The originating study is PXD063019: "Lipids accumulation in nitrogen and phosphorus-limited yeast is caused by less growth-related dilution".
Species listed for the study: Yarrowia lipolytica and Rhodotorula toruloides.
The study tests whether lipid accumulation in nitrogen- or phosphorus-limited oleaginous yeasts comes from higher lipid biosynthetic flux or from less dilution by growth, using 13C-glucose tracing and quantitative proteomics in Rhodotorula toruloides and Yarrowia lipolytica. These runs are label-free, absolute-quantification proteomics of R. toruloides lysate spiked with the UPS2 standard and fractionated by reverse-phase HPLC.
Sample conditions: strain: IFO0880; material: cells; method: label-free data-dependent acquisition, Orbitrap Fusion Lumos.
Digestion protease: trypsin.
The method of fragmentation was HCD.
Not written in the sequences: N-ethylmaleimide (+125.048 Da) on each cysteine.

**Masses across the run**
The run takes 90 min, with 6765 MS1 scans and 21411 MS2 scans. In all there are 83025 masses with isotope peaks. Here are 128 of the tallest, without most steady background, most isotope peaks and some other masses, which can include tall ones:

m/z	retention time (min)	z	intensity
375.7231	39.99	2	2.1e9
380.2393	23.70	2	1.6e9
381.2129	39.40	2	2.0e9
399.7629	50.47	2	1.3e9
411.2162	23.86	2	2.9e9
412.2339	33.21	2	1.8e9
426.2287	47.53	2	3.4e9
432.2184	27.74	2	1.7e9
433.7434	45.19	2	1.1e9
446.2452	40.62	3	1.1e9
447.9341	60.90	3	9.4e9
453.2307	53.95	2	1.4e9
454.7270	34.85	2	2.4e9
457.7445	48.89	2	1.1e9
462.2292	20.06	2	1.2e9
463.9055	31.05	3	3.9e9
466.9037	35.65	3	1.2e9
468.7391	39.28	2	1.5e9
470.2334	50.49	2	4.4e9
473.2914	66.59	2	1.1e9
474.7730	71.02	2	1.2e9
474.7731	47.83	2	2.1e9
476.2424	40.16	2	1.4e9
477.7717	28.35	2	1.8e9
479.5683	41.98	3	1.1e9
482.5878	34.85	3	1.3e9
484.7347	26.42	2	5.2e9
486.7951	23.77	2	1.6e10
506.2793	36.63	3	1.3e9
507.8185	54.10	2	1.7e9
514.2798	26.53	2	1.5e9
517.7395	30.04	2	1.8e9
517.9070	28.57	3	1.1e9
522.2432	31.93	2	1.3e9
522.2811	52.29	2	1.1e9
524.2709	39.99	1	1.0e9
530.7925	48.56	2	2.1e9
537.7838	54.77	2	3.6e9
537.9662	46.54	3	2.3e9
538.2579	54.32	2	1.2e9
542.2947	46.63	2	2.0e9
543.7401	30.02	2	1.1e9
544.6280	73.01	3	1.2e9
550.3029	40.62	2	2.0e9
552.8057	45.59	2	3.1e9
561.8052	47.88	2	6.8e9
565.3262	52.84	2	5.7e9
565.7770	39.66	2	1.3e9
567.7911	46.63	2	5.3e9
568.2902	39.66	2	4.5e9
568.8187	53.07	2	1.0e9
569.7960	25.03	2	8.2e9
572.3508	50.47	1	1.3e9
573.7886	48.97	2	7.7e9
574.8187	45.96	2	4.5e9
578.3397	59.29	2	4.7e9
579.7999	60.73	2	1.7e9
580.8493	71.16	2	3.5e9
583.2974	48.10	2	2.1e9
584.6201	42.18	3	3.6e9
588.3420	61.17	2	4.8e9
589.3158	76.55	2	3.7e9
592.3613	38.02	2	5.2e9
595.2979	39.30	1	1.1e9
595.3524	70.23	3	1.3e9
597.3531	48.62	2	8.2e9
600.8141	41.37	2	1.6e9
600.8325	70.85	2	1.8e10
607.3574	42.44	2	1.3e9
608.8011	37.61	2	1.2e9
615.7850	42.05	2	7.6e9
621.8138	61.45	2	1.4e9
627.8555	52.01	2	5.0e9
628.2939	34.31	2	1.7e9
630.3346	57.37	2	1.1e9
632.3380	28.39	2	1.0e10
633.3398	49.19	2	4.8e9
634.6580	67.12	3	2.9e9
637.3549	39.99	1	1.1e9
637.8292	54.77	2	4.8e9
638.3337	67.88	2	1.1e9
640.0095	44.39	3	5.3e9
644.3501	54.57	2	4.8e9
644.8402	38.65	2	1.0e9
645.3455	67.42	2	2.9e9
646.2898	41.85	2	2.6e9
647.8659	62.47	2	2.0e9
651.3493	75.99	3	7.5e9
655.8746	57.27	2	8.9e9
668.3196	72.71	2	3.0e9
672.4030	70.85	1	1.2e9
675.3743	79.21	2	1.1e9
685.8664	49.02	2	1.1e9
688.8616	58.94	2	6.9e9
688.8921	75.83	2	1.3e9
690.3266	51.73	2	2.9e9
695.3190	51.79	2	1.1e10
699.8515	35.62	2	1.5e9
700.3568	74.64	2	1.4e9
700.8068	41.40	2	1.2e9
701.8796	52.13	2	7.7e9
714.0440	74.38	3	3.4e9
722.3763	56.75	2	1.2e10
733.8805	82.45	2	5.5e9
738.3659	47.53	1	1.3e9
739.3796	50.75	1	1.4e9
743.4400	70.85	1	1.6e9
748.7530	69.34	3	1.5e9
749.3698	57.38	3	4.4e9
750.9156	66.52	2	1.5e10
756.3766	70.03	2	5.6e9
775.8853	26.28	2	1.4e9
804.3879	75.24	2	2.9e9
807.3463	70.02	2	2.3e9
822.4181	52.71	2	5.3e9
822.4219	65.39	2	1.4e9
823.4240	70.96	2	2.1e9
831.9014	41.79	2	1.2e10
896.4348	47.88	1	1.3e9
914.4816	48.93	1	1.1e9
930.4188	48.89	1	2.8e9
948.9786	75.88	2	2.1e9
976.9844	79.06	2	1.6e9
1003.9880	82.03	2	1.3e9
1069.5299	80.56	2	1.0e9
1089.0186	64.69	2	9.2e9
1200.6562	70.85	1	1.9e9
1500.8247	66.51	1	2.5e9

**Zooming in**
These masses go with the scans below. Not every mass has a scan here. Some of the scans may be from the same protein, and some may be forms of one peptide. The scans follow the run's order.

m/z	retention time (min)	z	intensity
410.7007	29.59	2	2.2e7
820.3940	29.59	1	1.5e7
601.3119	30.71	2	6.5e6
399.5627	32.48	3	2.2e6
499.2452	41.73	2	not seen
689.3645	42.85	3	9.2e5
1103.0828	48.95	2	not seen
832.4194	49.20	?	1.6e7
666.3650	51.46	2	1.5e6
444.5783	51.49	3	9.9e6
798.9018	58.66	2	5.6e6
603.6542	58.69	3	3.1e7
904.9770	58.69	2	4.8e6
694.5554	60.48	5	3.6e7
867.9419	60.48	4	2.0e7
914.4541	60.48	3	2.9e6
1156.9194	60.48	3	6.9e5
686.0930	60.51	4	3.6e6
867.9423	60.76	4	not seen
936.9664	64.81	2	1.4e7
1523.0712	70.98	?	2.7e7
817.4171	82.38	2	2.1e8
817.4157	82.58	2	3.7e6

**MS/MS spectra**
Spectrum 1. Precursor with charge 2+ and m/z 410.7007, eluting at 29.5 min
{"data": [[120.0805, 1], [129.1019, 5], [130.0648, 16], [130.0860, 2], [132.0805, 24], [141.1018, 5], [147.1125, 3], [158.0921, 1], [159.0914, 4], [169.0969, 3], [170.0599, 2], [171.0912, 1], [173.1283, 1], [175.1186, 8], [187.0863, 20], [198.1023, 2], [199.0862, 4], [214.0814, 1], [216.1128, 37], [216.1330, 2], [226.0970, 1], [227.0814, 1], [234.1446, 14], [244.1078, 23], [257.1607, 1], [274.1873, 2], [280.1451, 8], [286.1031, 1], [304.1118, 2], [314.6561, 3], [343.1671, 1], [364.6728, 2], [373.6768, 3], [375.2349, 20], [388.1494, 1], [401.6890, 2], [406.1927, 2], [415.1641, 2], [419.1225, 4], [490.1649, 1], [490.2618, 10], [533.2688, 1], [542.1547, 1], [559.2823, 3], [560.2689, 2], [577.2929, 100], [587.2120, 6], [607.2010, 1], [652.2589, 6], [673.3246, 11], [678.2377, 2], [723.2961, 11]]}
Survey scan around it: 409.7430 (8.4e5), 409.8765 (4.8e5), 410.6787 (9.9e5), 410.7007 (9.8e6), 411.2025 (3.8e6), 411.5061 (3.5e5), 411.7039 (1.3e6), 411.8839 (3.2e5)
Fragment assignments: 175.1186 [y1]; 274.1873 [y2]; 375.2349 [y3]; 490.2618 [y4]; 577.2929 [y5]; 244.1078 [b2]; 158.0921 [y1-17]; 257.1607 [y2-17]; 559.2823 [y5-18]; 560.2689 [y5-17]; 280.1451 [y5-18^2]; 373.6768 [y6-17^2]; 226.0970 [b2-18]; 216.1128 [a2]; 286.1031 [SDT-18 internal]; 304.1118 [SDT internal]; 159.0914 [immonium W]
Peptide: GWSDTVR
Reliability: confident
Competing matches: none

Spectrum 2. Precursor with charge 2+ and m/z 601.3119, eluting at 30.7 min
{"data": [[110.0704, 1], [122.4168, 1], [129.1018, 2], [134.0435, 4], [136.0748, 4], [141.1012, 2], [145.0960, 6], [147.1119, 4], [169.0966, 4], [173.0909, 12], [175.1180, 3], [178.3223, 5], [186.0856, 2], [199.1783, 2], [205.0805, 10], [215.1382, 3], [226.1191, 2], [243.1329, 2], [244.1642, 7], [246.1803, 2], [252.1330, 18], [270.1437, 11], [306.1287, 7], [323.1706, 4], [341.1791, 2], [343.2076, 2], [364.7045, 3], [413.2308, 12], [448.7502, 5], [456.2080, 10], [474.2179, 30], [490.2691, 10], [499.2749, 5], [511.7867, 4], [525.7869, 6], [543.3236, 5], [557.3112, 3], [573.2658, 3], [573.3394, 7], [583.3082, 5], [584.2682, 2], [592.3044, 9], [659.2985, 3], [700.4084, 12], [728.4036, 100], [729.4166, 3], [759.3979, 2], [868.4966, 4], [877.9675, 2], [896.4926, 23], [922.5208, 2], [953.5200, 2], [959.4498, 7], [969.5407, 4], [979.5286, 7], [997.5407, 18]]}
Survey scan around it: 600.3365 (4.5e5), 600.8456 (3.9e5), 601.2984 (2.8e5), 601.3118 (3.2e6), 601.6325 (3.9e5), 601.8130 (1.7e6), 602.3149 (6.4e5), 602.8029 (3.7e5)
Fragment assignments: 134.0435 [y1]; 205.0805 [y2]; 306.1287 [y3]; 474.2179 [y5]; 659.2985 [y7]; 343.2076 [b3]; 543.3236 [b5]; 728.4036 [b7]; 364.7045 [b7^2]; 413.2308 [b8^2]; 896.4926 [b9]; 448.7502 [b9^2]; 997.5407 [b10]; 499.2749 [b10^2]; 456.2080 [y5-18]; 584.2682 [y6-18]; 979.5286 [b10-18]; 490.2691 [b10-18^2]; 525.7869 [b11-18^2]; 700.4084 [a7]; 868.4966 [a9]; 969.5407 [a10]; 592.3044 [prec-18^2]; 141.1012 [PA-28 internal]; 145.0960 [AT-28 internal]; 169.0966 [PA internal]; 173.0909 [AT internal]; 186.0856 [GQ internal]; 226.1191 [QP internal]; 252.1330 [PAT-18 internal]; 270.1437 [PAT internal]; 341.1791 [PATA internal]
Peptide: RSVSLGQPATAD
Reliability: confident
Competing matches: none

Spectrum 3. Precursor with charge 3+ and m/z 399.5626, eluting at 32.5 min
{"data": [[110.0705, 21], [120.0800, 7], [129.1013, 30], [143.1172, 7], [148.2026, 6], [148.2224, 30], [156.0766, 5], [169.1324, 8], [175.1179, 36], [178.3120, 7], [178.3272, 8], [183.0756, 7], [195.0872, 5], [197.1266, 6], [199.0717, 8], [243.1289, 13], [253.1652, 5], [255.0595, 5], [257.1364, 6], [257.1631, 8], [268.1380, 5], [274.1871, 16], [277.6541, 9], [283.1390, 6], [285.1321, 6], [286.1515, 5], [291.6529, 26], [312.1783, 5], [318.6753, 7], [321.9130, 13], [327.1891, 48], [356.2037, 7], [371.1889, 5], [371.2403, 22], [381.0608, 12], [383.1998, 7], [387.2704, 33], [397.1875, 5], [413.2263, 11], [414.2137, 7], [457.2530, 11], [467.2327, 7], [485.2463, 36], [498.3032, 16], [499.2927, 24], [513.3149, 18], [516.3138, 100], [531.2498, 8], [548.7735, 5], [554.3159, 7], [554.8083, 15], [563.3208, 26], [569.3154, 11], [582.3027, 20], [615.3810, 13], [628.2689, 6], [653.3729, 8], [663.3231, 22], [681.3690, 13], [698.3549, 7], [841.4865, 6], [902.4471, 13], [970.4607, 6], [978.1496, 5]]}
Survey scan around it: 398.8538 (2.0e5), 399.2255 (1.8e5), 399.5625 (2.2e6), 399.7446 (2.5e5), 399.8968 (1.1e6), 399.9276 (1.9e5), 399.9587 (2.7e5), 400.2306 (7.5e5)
Fragment assignments: 175.1179 [y1]; 274.1871 [y2]; 387.2704 [y3]; 516.3138 [y4]; 615.3810 [y5]; 841.4865 [y7]; 499.2927 [y8^2]; 563.3208 [y9^2]; 356.2037 [b3]; 485.2463 [b4]; 243.1289 [b4^2]; 582.3027 [b5]; 291.6529 [b5^2]; 681.3690 [b6]; 257.1631 [y2-17]; 498.3032 [y4-18]; 554.3159 [y9-18^2]; 554.8083 [y9-17^2]; 183.0756 [b2-17]; 467.2327 [b4-18]; 283.1390 [b5-17^2]; 457.2530 [a4]; 653.3729 [a6]; 169.1324 [PV-28 internal]; 197.1266 [PV internal]; 268.1380 [RE-18 internal]; 286.1515 [RE internal]
Peptide: AQREPVELVR
Reliability: confident
Competing matches: none

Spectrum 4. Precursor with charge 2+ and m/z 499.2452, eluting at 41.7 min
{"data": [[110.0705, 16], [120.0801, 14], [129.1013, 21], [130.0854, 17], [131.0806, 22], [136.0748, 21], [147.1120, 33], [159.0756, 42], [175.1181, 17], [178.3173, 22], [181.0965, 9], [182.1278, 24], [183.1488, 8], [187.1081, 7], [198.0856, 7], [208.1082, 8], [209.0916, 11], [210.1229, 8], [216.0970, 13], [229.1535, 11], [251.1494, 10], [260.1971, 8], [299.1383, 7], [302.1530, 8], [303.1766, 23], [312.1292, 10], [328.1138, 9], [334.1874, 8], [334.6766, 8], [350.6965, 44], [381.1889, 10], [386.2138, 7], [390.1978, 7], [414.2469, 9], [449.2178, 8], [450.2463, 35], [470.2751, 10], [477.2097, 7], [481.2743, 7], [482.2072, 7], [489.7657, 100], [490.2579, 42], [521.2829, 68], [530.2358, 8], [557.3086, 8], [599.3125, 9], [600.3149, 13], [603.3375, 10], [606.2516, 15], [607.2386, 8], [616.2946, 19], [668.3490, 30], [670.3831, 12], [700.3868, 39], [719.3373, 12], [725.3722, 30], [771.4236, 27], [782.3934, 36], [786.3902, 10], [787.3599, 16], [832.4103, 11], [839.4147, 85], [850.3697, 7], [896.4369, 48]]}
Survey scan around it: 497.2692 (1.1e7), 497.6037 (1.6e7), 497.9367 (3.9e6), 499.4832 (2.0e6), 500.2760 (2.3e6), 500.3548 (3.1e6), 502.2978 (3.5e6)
Fragment assignments: 175.1181 [y1]; 303.1766 [y3]; 450.2463 [y4]; 521.2829 [y5]; 668.3490 [y6]; 334.6766 [y6^2]; 725.3722 [y7]; 782.3934 [y8]; 839.4147 [y9]; 896.4369 [y10]; 159.0756 [b2]; 216.0970 [b3]; 477.2097 [b6]; 198.0856 [b3-18]; 312.1292 [b5-18]; 530.2358 [b7-18]; 131.0806 [a2]; 120.0801 [immonium F]
Peptide: TGGGGFAFGAR
Reliability: confident
Competing matches: none

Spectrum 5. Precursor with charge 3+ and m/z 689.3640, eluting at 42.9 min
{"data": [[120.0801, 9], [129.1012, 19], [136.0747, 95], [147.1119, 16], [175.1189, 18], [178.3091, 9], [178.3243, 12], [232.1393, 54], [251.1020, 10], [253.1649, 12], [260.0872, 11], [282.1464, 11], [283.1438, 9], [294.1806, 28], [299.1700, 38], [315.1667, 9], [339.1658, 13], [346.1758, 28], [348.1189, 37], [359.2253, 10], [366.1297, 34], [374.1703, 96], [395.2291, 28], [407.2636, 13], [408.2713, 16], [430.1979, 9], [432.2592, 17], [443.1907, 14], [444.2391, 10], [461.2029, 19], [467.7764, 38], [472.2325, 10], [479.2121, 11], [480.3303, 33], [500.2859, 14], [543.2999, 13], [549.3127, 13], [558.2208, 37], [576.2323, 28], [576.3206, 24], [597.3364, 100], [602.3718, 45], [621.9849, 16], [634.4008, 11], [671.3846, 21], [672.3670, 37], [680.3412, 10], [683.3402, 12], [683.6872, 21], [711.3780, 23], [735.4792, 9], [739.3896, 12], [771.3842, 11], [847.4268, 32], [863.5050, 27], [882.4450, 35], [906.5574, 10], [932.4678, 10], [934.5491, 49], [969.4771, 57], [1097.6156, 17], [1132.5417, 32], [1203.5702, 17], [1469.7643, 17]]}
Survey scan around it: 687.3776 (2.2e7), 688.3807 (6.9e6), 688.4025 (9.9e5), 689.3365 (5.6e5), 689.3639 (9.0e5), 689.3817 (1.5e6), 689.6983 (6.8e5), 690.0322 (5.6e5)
Fragment assignments: 175.1189 [y1]; 500.2859 [y4]; 597.3364 [y5]; 299.1700 [y5^2]; 711.3780 [y6]; 882.4450 [y8]; 969.4771 [y9]; 1132.5417 [y10]; 1203.5702 [y11]; 480.3303 [b4]; 634.4008 [b6]; 863.5050 [b8]; 432.2592 [b8^2]; 934.5491 [b9]; 467.7764 [b9^2]; 1097.6156 [b10]; 549.3127 [b10^2]; 1469.7643 [b14]; 253.1649 [b2-17]; 359.2253 [b7-18^2]; 906.5574 [a9]; 683.6872 [prec-17^3]; 251.1020 [YS internal]; 136.0747 [immonium Y]
Peptide: IRPLPGTQAYSGNNPPEVR
Reliability: confident
Competing matches: none

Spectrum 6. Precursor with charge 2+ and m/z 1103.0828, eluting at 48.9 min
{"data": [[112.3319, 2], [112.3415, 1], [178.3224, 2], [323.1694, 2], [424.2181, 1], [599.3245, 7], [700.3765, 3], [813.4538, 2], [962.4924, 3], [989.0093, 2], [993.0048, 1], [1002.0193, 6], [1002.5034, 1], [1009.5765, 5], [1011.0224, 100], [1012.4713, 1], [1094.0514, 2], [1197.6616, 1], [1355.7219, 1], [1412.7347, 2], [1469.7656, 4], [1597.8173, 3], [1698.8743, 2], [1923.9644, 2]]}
Fragment assignments: 599.3245 [y5]; 700.3765 [y6]; 813.4538 [y7]; 1009.5765 [y9]; 1197.6616 [y11]; 1355.7219 [y13]; 1412.7347 [y14]; 1469.7656 [y15]; 1597.8173 [y17]; 1698.8743 [y18]; 1923.9644 [y20]; 962.4924 [y20^2]; 1011.0224 [y21^2]; 1002.0193 [y21-18^2]; 1002.5034 [y21-17^2]; 323.1694 [PPQ internal]; 424.2181 [PPQT internal]
Peptide: ALPPQTGAGGGTSTPVLTPAQQR
Reliability: confident
Competing matches: none

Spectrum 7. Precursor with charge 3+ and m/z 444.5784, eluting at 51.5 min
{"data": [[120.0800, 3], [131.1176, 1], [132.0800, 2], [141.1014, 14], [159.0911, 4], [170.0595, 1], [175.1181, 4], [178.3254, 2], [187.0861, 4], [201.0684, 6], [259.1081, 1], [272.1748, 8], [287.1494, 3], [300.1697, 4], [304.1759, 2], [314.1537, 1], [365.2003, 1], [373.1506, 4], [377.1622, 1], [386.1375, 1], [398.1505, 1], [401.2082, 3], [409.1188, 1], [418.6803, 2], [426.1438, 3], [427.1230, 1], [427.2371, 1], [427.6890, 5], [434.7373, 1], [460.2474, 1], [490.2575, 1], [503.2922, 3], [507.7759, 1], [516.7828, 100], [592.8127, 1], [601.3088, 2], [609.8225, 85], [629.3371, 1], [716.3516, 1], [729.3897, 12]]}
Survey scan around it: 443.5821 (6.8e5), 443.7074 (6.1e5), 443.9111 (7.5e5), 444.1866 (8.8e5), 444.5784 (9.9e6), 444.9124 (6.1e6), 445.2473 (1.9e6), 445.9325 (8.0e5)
Fragment assignments: 175.1181 [y1]; 503.2922 [y4]; 729.3897 [y6]; 365.2003 [y6^2]; 516.7828 [y8^2]; 609.8225 [y9^2]; 300.1697 [b2]; 434.7373 [y7-17^2]; 507.7759 [y8-18^2]; 601.3088 [y9-17^2]; 272.1748 [a2]; 304.1759 [FR internal]; 490.2575 [WFR internal]; 120.0800 [immonium F]; 159.0911 [immonium W]
Peptide: LWFRPEVQTR
Reliability: confident
Competing matches: none

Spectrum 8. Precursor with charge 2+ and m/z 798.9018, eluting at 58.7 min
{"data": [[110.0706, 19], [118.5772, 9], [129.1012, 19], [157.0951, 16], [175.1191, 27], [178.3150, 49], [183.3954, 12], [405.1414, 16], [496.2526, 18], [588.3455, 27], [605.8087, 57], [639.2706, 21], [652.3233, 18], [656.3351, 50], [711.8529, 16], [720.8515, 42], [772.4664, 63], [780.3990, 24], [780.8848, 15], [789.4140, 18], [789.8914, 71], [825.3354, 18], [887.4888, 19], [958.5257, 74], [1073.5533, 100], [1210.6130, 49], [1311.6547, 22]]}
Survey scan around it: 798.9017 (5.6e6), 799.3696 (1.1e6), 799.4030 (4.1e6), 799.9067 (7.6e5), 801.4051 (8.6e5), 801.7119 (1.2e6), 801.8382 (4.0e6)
Fragment assignments: 175.1191 [y1]; 588.3455 [y5]; 772.4664 [y7]; 887.4888 [y8]; 958.5257 [y9]; 1073.5533 [y10]; 1210.6130 [y11]; 605.8087 [y11^2]; 1311.6547 [y12]; 656.3351 [y12^2]; 720.8515 [y13^2]; 157.0951 [b2]; 639.2706 [b6]; 825.3354 [b8]; 711.8529 [b14^2]; 129.1012 [a2]; 789.8914 [prec-18^2]; 110.0706 [immonium H]
Peptide: GVETHDADALAQTLR
Reliability: confident
Competing matches: none

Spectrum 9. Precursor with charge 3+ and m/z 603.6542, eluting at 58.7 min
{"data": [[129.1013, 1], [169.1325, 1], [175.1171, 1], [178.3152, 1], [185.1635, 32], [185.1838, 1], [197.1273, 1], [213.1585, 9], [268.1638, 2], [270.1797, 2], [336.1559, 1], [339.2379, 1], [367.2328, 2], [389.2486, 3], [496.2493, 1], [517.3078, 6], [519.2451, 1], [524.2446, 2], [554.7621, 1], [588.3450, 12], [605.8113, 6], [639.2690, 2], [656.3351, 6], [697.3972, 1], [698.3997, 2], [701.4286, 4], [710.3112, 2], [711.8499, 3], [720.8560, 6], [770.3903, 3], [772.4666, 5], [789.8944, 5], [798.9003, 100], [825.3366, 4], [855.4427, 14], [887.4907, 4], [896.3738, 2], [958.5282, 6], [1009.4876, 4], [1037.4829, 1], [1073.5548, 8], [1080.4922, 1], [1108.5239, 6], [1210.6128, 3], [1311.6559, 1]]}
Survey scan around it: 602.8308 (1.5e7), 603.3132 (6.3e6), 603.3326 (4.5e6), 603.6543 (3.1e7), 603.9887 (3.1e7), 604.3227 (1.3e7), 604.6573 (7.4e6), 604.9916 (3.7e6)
Against scan 8, this peptide measures about 212.15 Da heavier. Shared peaks include scan 8's y8, y9, y10, y11, y11^2, y12, y12^2 and y13^2. Shifted by that mass: scan 8's b8 to 1037.4829 (b10 here).
Fragment assignments: 175.1171 [y1]; 389.2486 [y3]; 517.3078 [y4]; 588.3450 [y5]; 701.4286 [y6]; 772.4666 [y7]; 887.4907 [y8]; 958.5282 [y9]; 1073.5548 [y10]; 1210.6128 [y11]; 605.8113 [y11^2]; 1311.6559 [y12]; 656.3351 [y12^2]; 720.8560 [y13^2]; 770.3903 [y14^2]; 798.9003 [y15^2]; 855.4427 [y16^2]; 213.1585 [b2]; 270.1797 [b3]; 1037.4829 [b10]; 519.2451 [b10^2]; 1108.5239 [b11]; 554.7621 [b11^2]; 711.8499 [y13-18^2]; 789.8944 [y15-18^2]; 185.1635 [a2]; 1009.4876 [a10]
Peptide: VIGVETHDADALAQTLR
Reliability: confident
Competing matches: none

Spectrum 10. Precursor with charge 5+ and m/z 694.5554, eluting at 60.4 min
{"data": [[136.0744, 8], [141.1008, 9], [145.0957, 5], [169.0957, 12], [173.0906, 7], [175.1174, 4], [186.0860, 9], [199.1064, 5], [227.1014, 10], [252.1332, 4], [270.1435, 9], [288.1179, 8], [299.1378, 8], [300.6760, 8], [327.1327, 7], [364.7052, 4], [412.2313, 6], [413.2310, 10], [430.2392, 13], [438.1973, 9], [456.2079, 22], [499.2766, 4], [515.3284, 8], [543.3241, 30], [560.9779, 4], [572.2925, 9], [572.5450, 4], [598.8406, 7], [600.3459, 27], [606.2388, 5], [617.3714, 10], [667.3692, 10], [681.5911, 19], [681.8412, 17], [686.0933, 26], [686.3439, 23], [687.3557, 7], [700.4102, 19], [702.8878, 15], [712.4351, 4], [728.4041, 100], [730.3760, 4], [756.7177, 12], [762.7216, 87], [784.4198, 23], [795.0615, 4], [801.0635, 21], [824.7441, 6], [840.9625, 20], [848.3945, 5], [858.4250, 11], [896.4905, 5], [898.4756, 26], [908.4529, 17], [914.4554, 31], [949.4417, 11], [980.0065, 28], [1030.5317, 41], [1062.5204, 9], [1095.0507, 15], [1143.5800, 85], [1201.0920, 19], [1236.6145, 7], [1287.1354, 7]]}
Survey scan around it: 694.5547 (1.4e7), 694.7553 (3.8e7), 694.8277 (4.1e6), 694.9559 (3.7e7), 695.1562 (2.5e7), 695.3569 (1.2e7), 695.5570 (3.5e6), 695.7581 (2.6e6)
Relative to scan 2, the neutral mass is about 2267.13 Da heavier. The peaks in common include that scan's b5, b7, b7^2, b8^2, b9 and b10^2.
Fragment assignments: 175.1174 [y1]; 712.4351 [y6]; 598.8406 [y10^2]; 667.3692 [y11^2]; 702.8878 [y12^2]; 784.4198 [y13^2]; 840.9625 [y14^2]; 560.9779 [y14^3]; 898.4756 [y15^2]; 980.0065 [y16^2]; 1030.5317 [y17^2]; 687.3557 [y17^3]; 1095.0507 [y18^2]; 730.3760 [y18^3]; 1143.5800 [y19^2]; 762.7216 [y19^3]; 1201.0920 [y20^2]; 801.0635 [y20^3]; 1287.1354 [y22^2]; 858.4250 [y22^3]; 914.4554 [y24^3]; 430.2392 [b4]; 543.3241 [b5]; 600.3459 [b6]; 300.6760 [b6^2]; 728.4041 [b7]; 364.7052 [b7^2]; 413.2310 [b8^2]; 896.4905 [b9]; 499.2766 [b10^2]; 412.2313 [b4-18]; 515.3284 [a5]; 700.4102 [a7]; 141.1008 [PA-28 internal]; 145.0957 [AT-28 internal]; 169.0957 [PA internal]; 173.0906 [AT internal]; 186.0860 [GQ internal]; 199.1064 [PE-28 internal]; 227.1014 [PE internal]; 252.1332 [PAT-18 internal]; 270.1435 [PAT internal]; 288.1179 [TAD internal]; 456.2079 [PATAD internal]; 606.2388 [PETYD internal]; 136.0744 [immonium Y]
Peptide: RSVSLGQPATADPETYDLYAHAQREPVELVR
Reliability: confident
Competing matches: none

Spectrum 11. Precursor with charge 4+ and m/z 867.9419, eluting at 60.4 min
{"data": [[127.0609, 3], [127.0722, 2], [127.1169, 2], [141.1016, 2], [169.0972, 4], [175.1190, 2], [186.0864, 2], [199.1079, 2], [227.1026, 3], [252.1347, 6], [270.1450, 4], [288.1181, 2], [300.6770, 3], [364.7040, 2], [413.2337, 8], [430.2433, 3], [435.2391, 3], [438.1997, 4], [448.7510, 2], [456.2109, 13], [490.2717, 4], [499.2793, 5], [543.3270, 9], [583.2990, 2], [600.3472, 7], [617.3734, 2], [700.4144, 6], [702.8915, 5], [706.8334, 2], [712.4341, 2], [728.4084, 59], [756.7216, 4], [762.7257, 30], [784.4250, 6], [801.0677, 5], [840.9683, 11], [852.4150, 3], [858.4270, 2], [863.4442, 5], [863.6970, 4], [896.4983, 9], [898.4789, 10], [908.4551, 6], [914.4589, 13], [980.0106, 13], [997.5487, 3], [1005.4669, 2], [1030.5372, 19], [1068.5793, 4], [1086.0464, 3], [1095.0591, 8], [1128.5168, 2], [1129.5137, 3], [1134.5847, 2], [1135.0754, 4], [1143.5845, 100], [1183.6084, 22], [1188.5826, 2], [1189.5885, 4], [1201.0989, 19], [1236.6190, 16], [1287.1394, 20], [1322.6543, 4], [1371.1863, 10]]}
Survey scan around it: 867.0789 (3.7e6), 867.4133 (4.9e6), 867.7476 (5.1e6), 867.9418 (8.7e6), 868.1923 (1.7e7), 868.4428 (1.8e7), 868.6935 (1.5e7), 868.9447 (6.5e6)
Same neutral mass as scan 10, at another charge and at about the same time. Shared peaks include that scan's y18^2, y19^2, y19^3, y20^2, y20^3, y22^2, y22^3 and y24^3.
Fragment assignments: 175.1190 [y1]; 712.4341 [y6]; 702.8915 [y12^2]; 784.4250 [y13^2]; 840.9683 [y14^2]; 898.4789 [y15^2]; 980.0106 [y16^2]; 1030.5372 [y17^2]; 1095.0591 [y18^2]; 1143.5845 [y19^2]; 762.7257 [y19^3]; 1201.0989 [y20^2]; 801.0677 [y20^3]; 1236.6190 [y21^2]; 1287.1394 [y22^2]; 858.4270 [y22^3]; 1322.6543 [y23^2]; 1371.1863 [y24^2]; 914.4589 [y24^3]; 430.2433 [b4]; 543.3270 [b5]; 600.3472 [b6]; 300.6770 [b6^2]; 728.4084 [b7]; 364.7040 [b7^2]; 413.2337 [b8^2]; 896.4983 [b9]; 448.7510 [b9^2]; 997.5487 [b10]; 499.2793 [b10^2]; 1068.5793 [b11]; 1183.6084 [b12]; 1086.0464 [y18-18^2]; 1134.5847 [y19-18^2]; 1135.0754 [y19-17^2]; 490.2717 [b10-18^2]; 583.2990 [b12-18^2]; 700.4144 [a7]; 863.4442 [prec-18^4]; 863.6970 [prec-17^4]; 141.1016 [PA-28 internal]; 169.0972 [PA internal]; 186.0864 [GQ internal]; 199.1079 [PE-28 internal]; 227.1026 [PE internal]; 252.1347 [PAT-18 internal]; 270.1450 [PAT internal]; 288.1181 [TAD internal]; 456.2109 [PATAD internal]
Peptide: RSVSLGQPATADPETYDLYAHAQREPVELVR
Reliability: confident
Competing matches: none

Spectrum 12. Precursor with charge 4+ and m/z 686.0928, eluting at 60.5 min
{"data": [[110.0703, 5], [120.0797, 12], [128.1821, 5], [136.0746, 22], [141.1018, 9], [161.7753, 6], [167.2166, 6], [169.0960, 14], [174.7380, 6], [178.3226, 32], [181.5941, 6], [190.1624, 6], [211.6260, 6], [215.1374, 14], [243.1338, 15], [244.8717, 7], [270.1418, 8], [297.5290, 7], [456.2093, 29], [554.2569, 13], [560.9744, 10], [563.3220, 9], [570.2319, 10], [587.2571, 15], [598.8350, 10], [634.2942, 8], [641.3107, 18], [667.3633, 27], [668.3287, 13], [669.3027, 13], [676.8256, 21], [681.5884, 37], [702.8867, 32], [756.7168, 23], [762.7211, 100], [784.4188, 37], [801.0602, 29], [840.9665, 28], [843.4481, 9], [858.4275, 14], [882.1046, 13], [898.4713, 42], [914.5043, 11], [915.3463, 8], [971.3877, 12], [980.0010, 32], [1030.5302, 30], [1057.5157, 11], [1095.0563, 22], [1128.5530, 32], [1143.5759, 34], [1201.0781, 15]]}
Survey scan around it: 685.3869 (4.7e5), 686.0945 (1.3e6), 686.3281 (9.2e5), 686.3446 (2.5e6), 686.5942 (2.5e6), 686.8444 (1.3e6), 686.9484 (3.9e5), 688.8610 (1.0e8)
Against scan 11, the neutral mass is about 727.40 Da lighter. Shared peaks include scan 11's y16^2, y17^2, y18^2, y19^2, y19^3, y20^2, y20^3 and y22^3. Moved by the same mass: that scan's b9 to 169.0960 (b2 here), b12 to 456.2093 (b5 here).
Fragment assignments: 563.3220 [y9^2]; 598.8350 [y10^2]; 667.3633 [y11^2]; 702.8867 [y12^2]; 784.4188 [y13^2]; 840.9665 [y14^2]; 560.9744 [y14^3]; 898.4713 [y15^2]; 980.0010 [y16^2]; 1030.5302 [y17^2]; 1095.0563 [y18^2]; 1143.5759 [y19^2]; 762.7211 [y19^3]; 1201.0781 [y20^2]; 801.0602 [y20^3]; 858.4275 [y22^3]; 882.1046 [y23^3]; 169.0960 [b2]; 270.1418 [b3]; 456.2093 [b5]; 634.2942 [b17^3]; 141.1018 [a2]; 681.5884 [prec-18^4]; 215.1374 [EL-28 internal]; 243.1338 [EL internal]; 110.0703 [immonium H]; 136.0746 [immonium Y]
Peptide: PATADPETYDLYAHAQREPVELVR
Reliability: confident
Competing matches: none

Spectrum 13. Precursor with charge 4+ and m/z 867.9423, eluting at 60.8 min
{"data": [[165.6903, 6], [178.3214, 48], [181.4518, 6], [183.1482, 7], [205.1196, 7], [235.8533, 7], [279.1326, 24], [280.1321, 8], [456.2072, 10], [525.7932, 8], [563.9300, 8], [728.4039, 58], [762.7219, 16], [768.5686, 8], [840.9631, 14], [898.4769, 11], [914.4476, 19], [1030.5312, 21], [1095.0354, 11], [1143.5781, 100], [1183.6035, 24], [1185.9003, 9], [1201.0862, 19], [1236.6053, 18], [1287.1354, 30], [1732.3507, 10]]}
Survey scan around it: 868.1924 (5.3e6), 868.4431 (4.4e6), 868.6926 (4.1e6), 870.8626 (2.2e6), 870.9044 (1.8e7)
The same neutral mass as scan 10, at another charge and at about the same time. Recurring here: scan 10's y14^2, y15^2, y17^2, y19^2, y19^3, y20^2, y22^2 and y24^3.
Fragment assignments: 840.9631 [y14^2]; 898.4769 [y15^2]; 1030.5312 [y17^2]; 1143.5781 [y19^2]; 762.7219 [y19^3]; 1201.0862 [y20^2]; 1287.1354 [y22^2]; 914.4476 [y24^3]; 728.4039 [b7]; 1183.6035 [b12]; 525.7932 [b11-18^2]; 456.2072 [PATAD internal]
Peptide: RSVSLGQPATADPETYDLYAHAQREPVELVR
Reliability: fairly confident
Competing matches: none

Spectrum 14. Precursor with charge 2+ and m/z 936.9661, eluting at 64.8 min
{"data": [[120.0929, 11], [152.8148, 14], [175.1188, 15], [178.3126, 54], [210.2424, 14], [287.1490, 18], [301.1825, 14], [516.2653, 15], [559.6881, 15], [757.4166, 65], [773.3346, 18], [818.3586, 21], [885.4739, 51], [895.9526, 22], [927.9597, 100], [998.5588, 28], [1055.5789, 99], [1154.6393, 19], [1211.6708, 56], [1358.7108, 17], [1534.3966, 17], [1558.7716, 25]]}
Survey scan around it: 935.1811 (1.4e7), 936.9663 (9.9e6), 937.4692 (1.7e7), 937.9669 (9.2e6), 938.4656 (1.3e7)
Fragment assignments: 175.1188 [y1]; 757.4166 [y7]; 885.4739 [y8]; 998.5588 [y9]; 1055.5789 [y10]; 1154.6393 [y11]; 1211.6708 [y12]; 1358.7108 [y13]; 1558.7716 [y15]; 818.3586 [b7]; 287.1490 [a2]; 927.9597 [prec-18^2]
Peptide: QWAEM[Oxidation]GVGIQPTVLGDR
Reliability: confident
Competing matches: none

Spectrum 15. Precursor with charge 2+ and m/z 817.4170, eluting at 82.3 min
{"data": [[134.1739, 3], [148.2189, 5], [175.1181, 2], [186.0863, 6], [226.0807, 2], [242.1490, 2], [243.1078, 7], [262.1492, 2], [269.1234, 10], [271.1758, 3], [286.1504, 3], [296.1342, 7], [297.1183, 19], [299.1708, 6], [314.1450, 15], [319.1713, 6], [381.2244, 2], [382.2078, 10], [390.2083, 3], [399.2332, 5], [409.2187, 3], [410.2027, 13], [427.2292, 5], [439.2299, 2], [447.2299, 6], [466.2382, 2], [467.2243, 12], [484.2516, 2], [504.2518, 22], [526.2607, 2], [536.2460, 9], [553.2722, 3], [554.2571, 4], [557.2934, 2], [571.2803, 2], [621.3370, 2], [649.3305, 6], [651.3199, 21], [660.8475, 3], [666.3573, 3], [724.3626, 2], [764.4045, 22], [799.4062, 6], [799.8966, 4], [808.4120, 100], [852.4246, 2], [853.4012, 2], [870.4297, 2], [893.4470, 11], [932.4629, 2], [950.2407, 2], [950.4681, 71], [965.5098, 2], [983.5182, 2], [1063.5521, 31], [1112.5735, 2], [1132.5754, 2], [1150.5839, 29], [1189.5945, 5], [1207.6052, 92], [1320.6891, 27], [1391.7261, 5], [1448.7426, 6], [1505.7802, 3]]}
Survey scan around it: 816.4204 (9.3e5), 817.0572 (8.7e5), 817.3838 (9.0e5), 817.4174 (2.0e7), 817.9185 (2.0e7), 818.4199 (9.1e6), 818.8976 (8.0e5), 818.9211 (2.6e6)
Fragment assignments: 175.1181 [y1]; 262.1492 [y2]; 319.1713 [y3]; 390.2083 [y4]; 447.2299 [y5]; 504.2518 [y6]; 651.3199 [y7]; 764.4045 [y8]; 893.4470 [y9]; 950.4681 [y10]; 1063.5521 [y11]; 1150.5839 [y12]; 1207.6052 [y13]; 1320.6891 [y14]; 660.8475 [y14^2]; 1391.7261 [y15]; 1448.7426 [y16]; 1505.7802 [y17]; 186.0863 [b2]; 243.1078 [b3]; 314.1450 [b4]; 427.2292 [b5]; 484.2516 [b6]; 571.2803 [b7]; 870.4297 [b10]; 983.5182 [b11]; 932.4629 [y10-18]; 1132.5754 [y12-18]; 1189.5945 [y13-18]; 226.0807 [b3-17]; 296.1342 [b4-18]; 297.1183 [b4-17]; 409.2187 [b5-18]; 410.2027 [b5-17]; 466.2382 [b6-18]; 467.2243 [b6-17]; 553.2722 [b7-18]; 554.2571 [b7-17]; 666.3573 [b8-18]; 724.3626 [b9-17]; 852.4246 [b10-18]; 853.4012 [b10-17]; 965.5098 [b11-18]; 1112.5735 [b12-18]; 286.1504 [a4]; 399.2332 [a5]; 808.4120 [prec-18^2]; 242.1490 [GAL internal]; 299.1708 [GGAL internal]
Peptide: QGGALGSLGELFGGAGSR
Reliability: confident
Competing matches: none

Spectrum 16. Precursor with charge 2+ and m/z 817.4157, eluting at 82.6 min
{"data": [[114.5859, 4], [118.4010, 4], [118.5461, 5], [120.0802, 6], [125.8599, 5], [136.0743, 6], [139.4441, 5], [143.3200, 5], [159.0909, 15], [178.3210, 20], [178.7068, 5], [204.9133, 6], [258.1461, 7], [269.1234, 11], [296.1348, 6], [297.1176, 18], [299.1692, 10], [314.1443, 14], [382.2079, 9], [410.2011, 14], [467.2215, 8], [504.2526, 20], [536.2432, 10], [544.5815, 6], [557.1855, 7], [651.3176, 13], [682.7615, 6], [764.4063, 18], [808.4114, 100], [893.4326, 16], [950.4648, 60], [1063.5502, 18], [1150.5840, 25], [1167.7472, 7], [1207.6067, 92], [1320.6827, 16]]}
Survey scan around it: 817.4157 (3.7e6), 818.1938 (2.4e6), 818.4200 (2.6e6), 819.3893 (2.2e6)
The same precursor as scan 15 and at about the same time. The peaks in common include scan 15's y7, y8, y9, y10, y11, y12, y13 and y14.
Fragment assignments: 504.2526 [y6]; 651.3176 [y7]; 764.4063 [y8]; 893.4326 [y9]; 950.4648 [y10]; 1063.5502 [y11]; 1150.5840 [y12]; 1207.6067 [y13]; 1320.6827 [y14]; 314.1443 [b4]; 296.1348 [b4-18]; 297.1176 [b4-17]; 410.2011 [b5-17]; 467.2215 [b6-17]; 808.4114 [prec-18^2]; 258.1461 [LGS internal]; 299.1692 [GGAL internal]; 120.0802 [immonium F]
Peptide: QGGALGSLGELFGGAGSR
Reliability: confident
Competing matches: none

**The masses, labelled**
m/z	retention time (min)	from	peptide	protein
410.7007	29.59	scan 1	GWSDTVR	Prephenate dehydrogenase (A0A2T0A626)
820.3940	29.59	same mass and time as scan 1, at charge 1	GWSDTVR	Prephenate dehydrogenase (A0A2T0A626)
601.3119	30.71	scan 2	RSVSLGQPATAD	BY PROTMAP: gi|472587995|gb|EMS25491.1| mitochondrial ribosomal small-subunit protein Mrp51 [Rhodosporidium toruloides NP11] gi|647401502|emb|CDR47792.1| RHTO0S15e01926g1_1 [Rhodosporidium toruloides] (A0A0K3CHU2)
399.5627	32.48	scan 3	AQREPVELVR	BY PROTMAP: gi|472587995|gb|EMS25491.1| mitochondrial ribosomal small-subunit protein Mrp51 [Rhodosporidium toruloides NP11] gi|647401502|emb|CDR47792.1| RHTO0S15e01926g1_1 [Rhodosporidium toruloides] (A0A0K3CHU2)
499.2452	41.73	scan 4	TGGGGFAFGAR	BY PROTMAP: gi|472587995|gb|EMS25491.1| mitochondrial ribosomal small-subunit protein Mrp51 [Rhodosporidium toruloides NP11] gi|647401502|emb|CDR47792.1| RHTO0S15e01926g1_1 [Rhodosporidium toruloides] (A0A0K3CHU2)
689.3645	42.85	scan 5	IRPLPGTQAYSGNNPPEVR	BY PROTMAP: gi|472587995|gb|EMS25491.1| mitochondrial ribosomal small-subunit protein Mrp51 [Rhodosporidium toruloides NP11] gi|647401502|emb|CDR47792.1| RHTO0S15e01926g1_1 [Rhodosporidium toruloides] (A0A0K3CHU2)
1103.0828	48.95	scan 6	ALPPQTGAGGGTSTPVLTPAQQR	Threonine dehydratase (A0A0K3C5L0)
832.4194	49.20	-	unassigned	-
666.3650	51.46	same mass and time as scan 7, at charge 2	LWFRPEVQTR	BY PROTMAP: gi|472587995|gb|EMS25491.1| mitochondrial ribosomal small-subunit protein Mrp51 [Rhodosporidium toruloides NP11] gi|647401502|emb|CDR47792.1| RHTO0S15e01926g1_1 [Rhodosporidium toruloides] (A0A0K3CHU2)
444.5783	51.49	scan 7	LWFRPEVQTR	BY PROTMAP: gi|472587995|gb|EMS25491.1| mitochondrial ribosomal small-subunit protein Mrp51 [Rhodosporidium toruloides NP11] gi|647401502|emb|CDR47792.1| RHTO0S15e01926g1_1 [Rhodosporidium toruloides] (A0A0K3CHU2)
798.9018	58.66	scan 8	GVETHDADALAQTLR	Threonine dehydratase (A0A0K3C5L0)
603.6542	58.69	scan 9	VIGVETHDADALAQTLR	Threonine dehydratase (A0A0K3C5L0)
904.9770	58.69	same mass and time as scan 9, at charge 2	VIGVETHDADALAQTLR	Threonine dehydratase (A0A0K3C5L0)
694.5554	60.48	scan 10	RSVSLGQPATADPETYDLYAHAQREPVELVR	BY PROTMAP: gi|472587995|gb|EMS25491.1| mitochondrial ribosomal small-subunit protein Mrp51 [Rhodosporidium toruloides NP11] gi|647401502|emb|CDR47792.1| RHTO0S15e01926g1_1 [Rhodosporidium toruloides] (A0A0K3CHU2)
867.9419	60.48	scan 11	RSVSLGQPATADPETYDLYAHAQREPVELVR	BY PROTMAP: gi|472587995|gb|EMS25491.1| mitochondrial ribosomal small-subunit protein Mrp51 [Rhodosporidium toruloides NP11] gi|647401502|emb|CDR47792.1| RHTO0S15e01926g1_1 [Rhodosporidium toruloides] (A0A0K3CHU2)
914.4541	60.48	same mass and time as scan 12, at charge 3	PATADPETYDLYAHAQREPVELVR	BY PROTMAP: gi|472587995|gb|EMS25491.1| mitochondrial ribosomal small-subunit protein Mrp51 [Rhodosporidium toruloides NP11] gi|647401502|emb|CDR47792.1| RHTO0S15e01926g1_1 [Rhodosporidium toruloides] (A0A0K3CHU2)
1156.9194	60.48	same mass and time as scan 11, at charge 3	RSVSLGQPATADPETYDLYAHAQREPVELVR	BY PROTMAP: gi|472587995|gb|EMS25491.1| mitochondrial ribosomal small-subunit protein Mrp51 [Rhodosporidium toruloides NP11] gi|647401502|emb|CDR47792.1| RHTO0S15e01926g1_1 [Rhodosporidium toruloides] (A0A0K3CHU2)
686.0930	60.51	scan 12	PATADPETYDLYAHAQREPVELVR	BY PROTMAP: gi|472587995|gb|EMS25491.1| mitochondrial ribosomal small-subunit protein Mrp51 [Rhodosporidium toruloides NP11] gi|647401502|emb|CDR47792.1| RHTO0S15e01926g1_1 [Rhodosporidium toruloides] (A0A0K3CHU2)
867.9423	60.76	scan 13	RSVSLGQPATADPETYDLYAHAQREPVELVR	BY PROTMAP: gi|472587995|gb|EMS25491.1| mitochondrial ribosomal small-subunit protein Mrp51 [Rhodosporidium toruloides NP11] gi|647401502|emb|CDR47792.1| RHTO0S15e01926g1_1 [Rhodosporidium toruloides] (A0A0K3CHU2)
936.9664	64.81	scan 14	QWAEM[Oxidation]GVGIQPTVLGDR	BY PROTMAP: gi|472587995|gb|EMS25491.1| mitochondrial ribosomal small-subunit protein Mrp51 [Rhodosporidium toruloides NP11] gi|647401502|emb|CDR47792.1| RHTO0S15e01926g1_1 [Rhodosporidium toruloides] (A0A0K3CHU2)
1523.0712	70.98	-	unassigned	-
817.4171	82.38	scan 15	QGGALGSLGELFGGAGSR	BY PROTMAP: gi|472587995|gb|EMS25491.1| mitochondrial ribosomal small-subunit protein Mrp51 [Rhodosporidium toruloides NP11] gi|647401502|emb|CDR47792.1| RHTO0S15e01926g1_1 [Rhodosporidium toruloides] (A0A0K3CHU2)
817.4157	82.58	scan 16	QGGALGSLGELFGGAGSR	BY PROTMAP: gi|472587995|gb|EMS25491.1| mitochondrial ribosomal small-subunit protein Mrp51 [Rhodosporidium toruloides NP11] gi|647401502|emb|CDR47792.1| RHTO0S15e01926g1_1 [Rhodosporidium toruloides] (A0A0K3CHU2)

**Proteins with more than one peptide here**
- Scans 2, 3, 4, 5, 7, 10, 11, 12, 13, 14, 15 and 16: 9 peptides of BY PROTMAP: gi|472587995|gb|EMS25491.1| mitochondrial ribosomal small-subunit protein Mrp51 [Rhodosporidium toruloides NP11] gi|647401502|emb|CDR47792.1| RHTO0S15e01926g1_1 [Rhodosporidium toruloides] (FGENESH: predicted gene_7.453, A0A0K3CHU2). These scans cover residues 91-107, 119-128, 244-274, 460-478, 481-491 and 511-528 of its 593 residues.
- Scans 6, 8 and 9: 3 peptides of Threonine dehydratase (FGENESH: predicted gene_2.4, A0A0K3C5L0). These scans cover residues 284-300 and 471-493 of its 628 residues.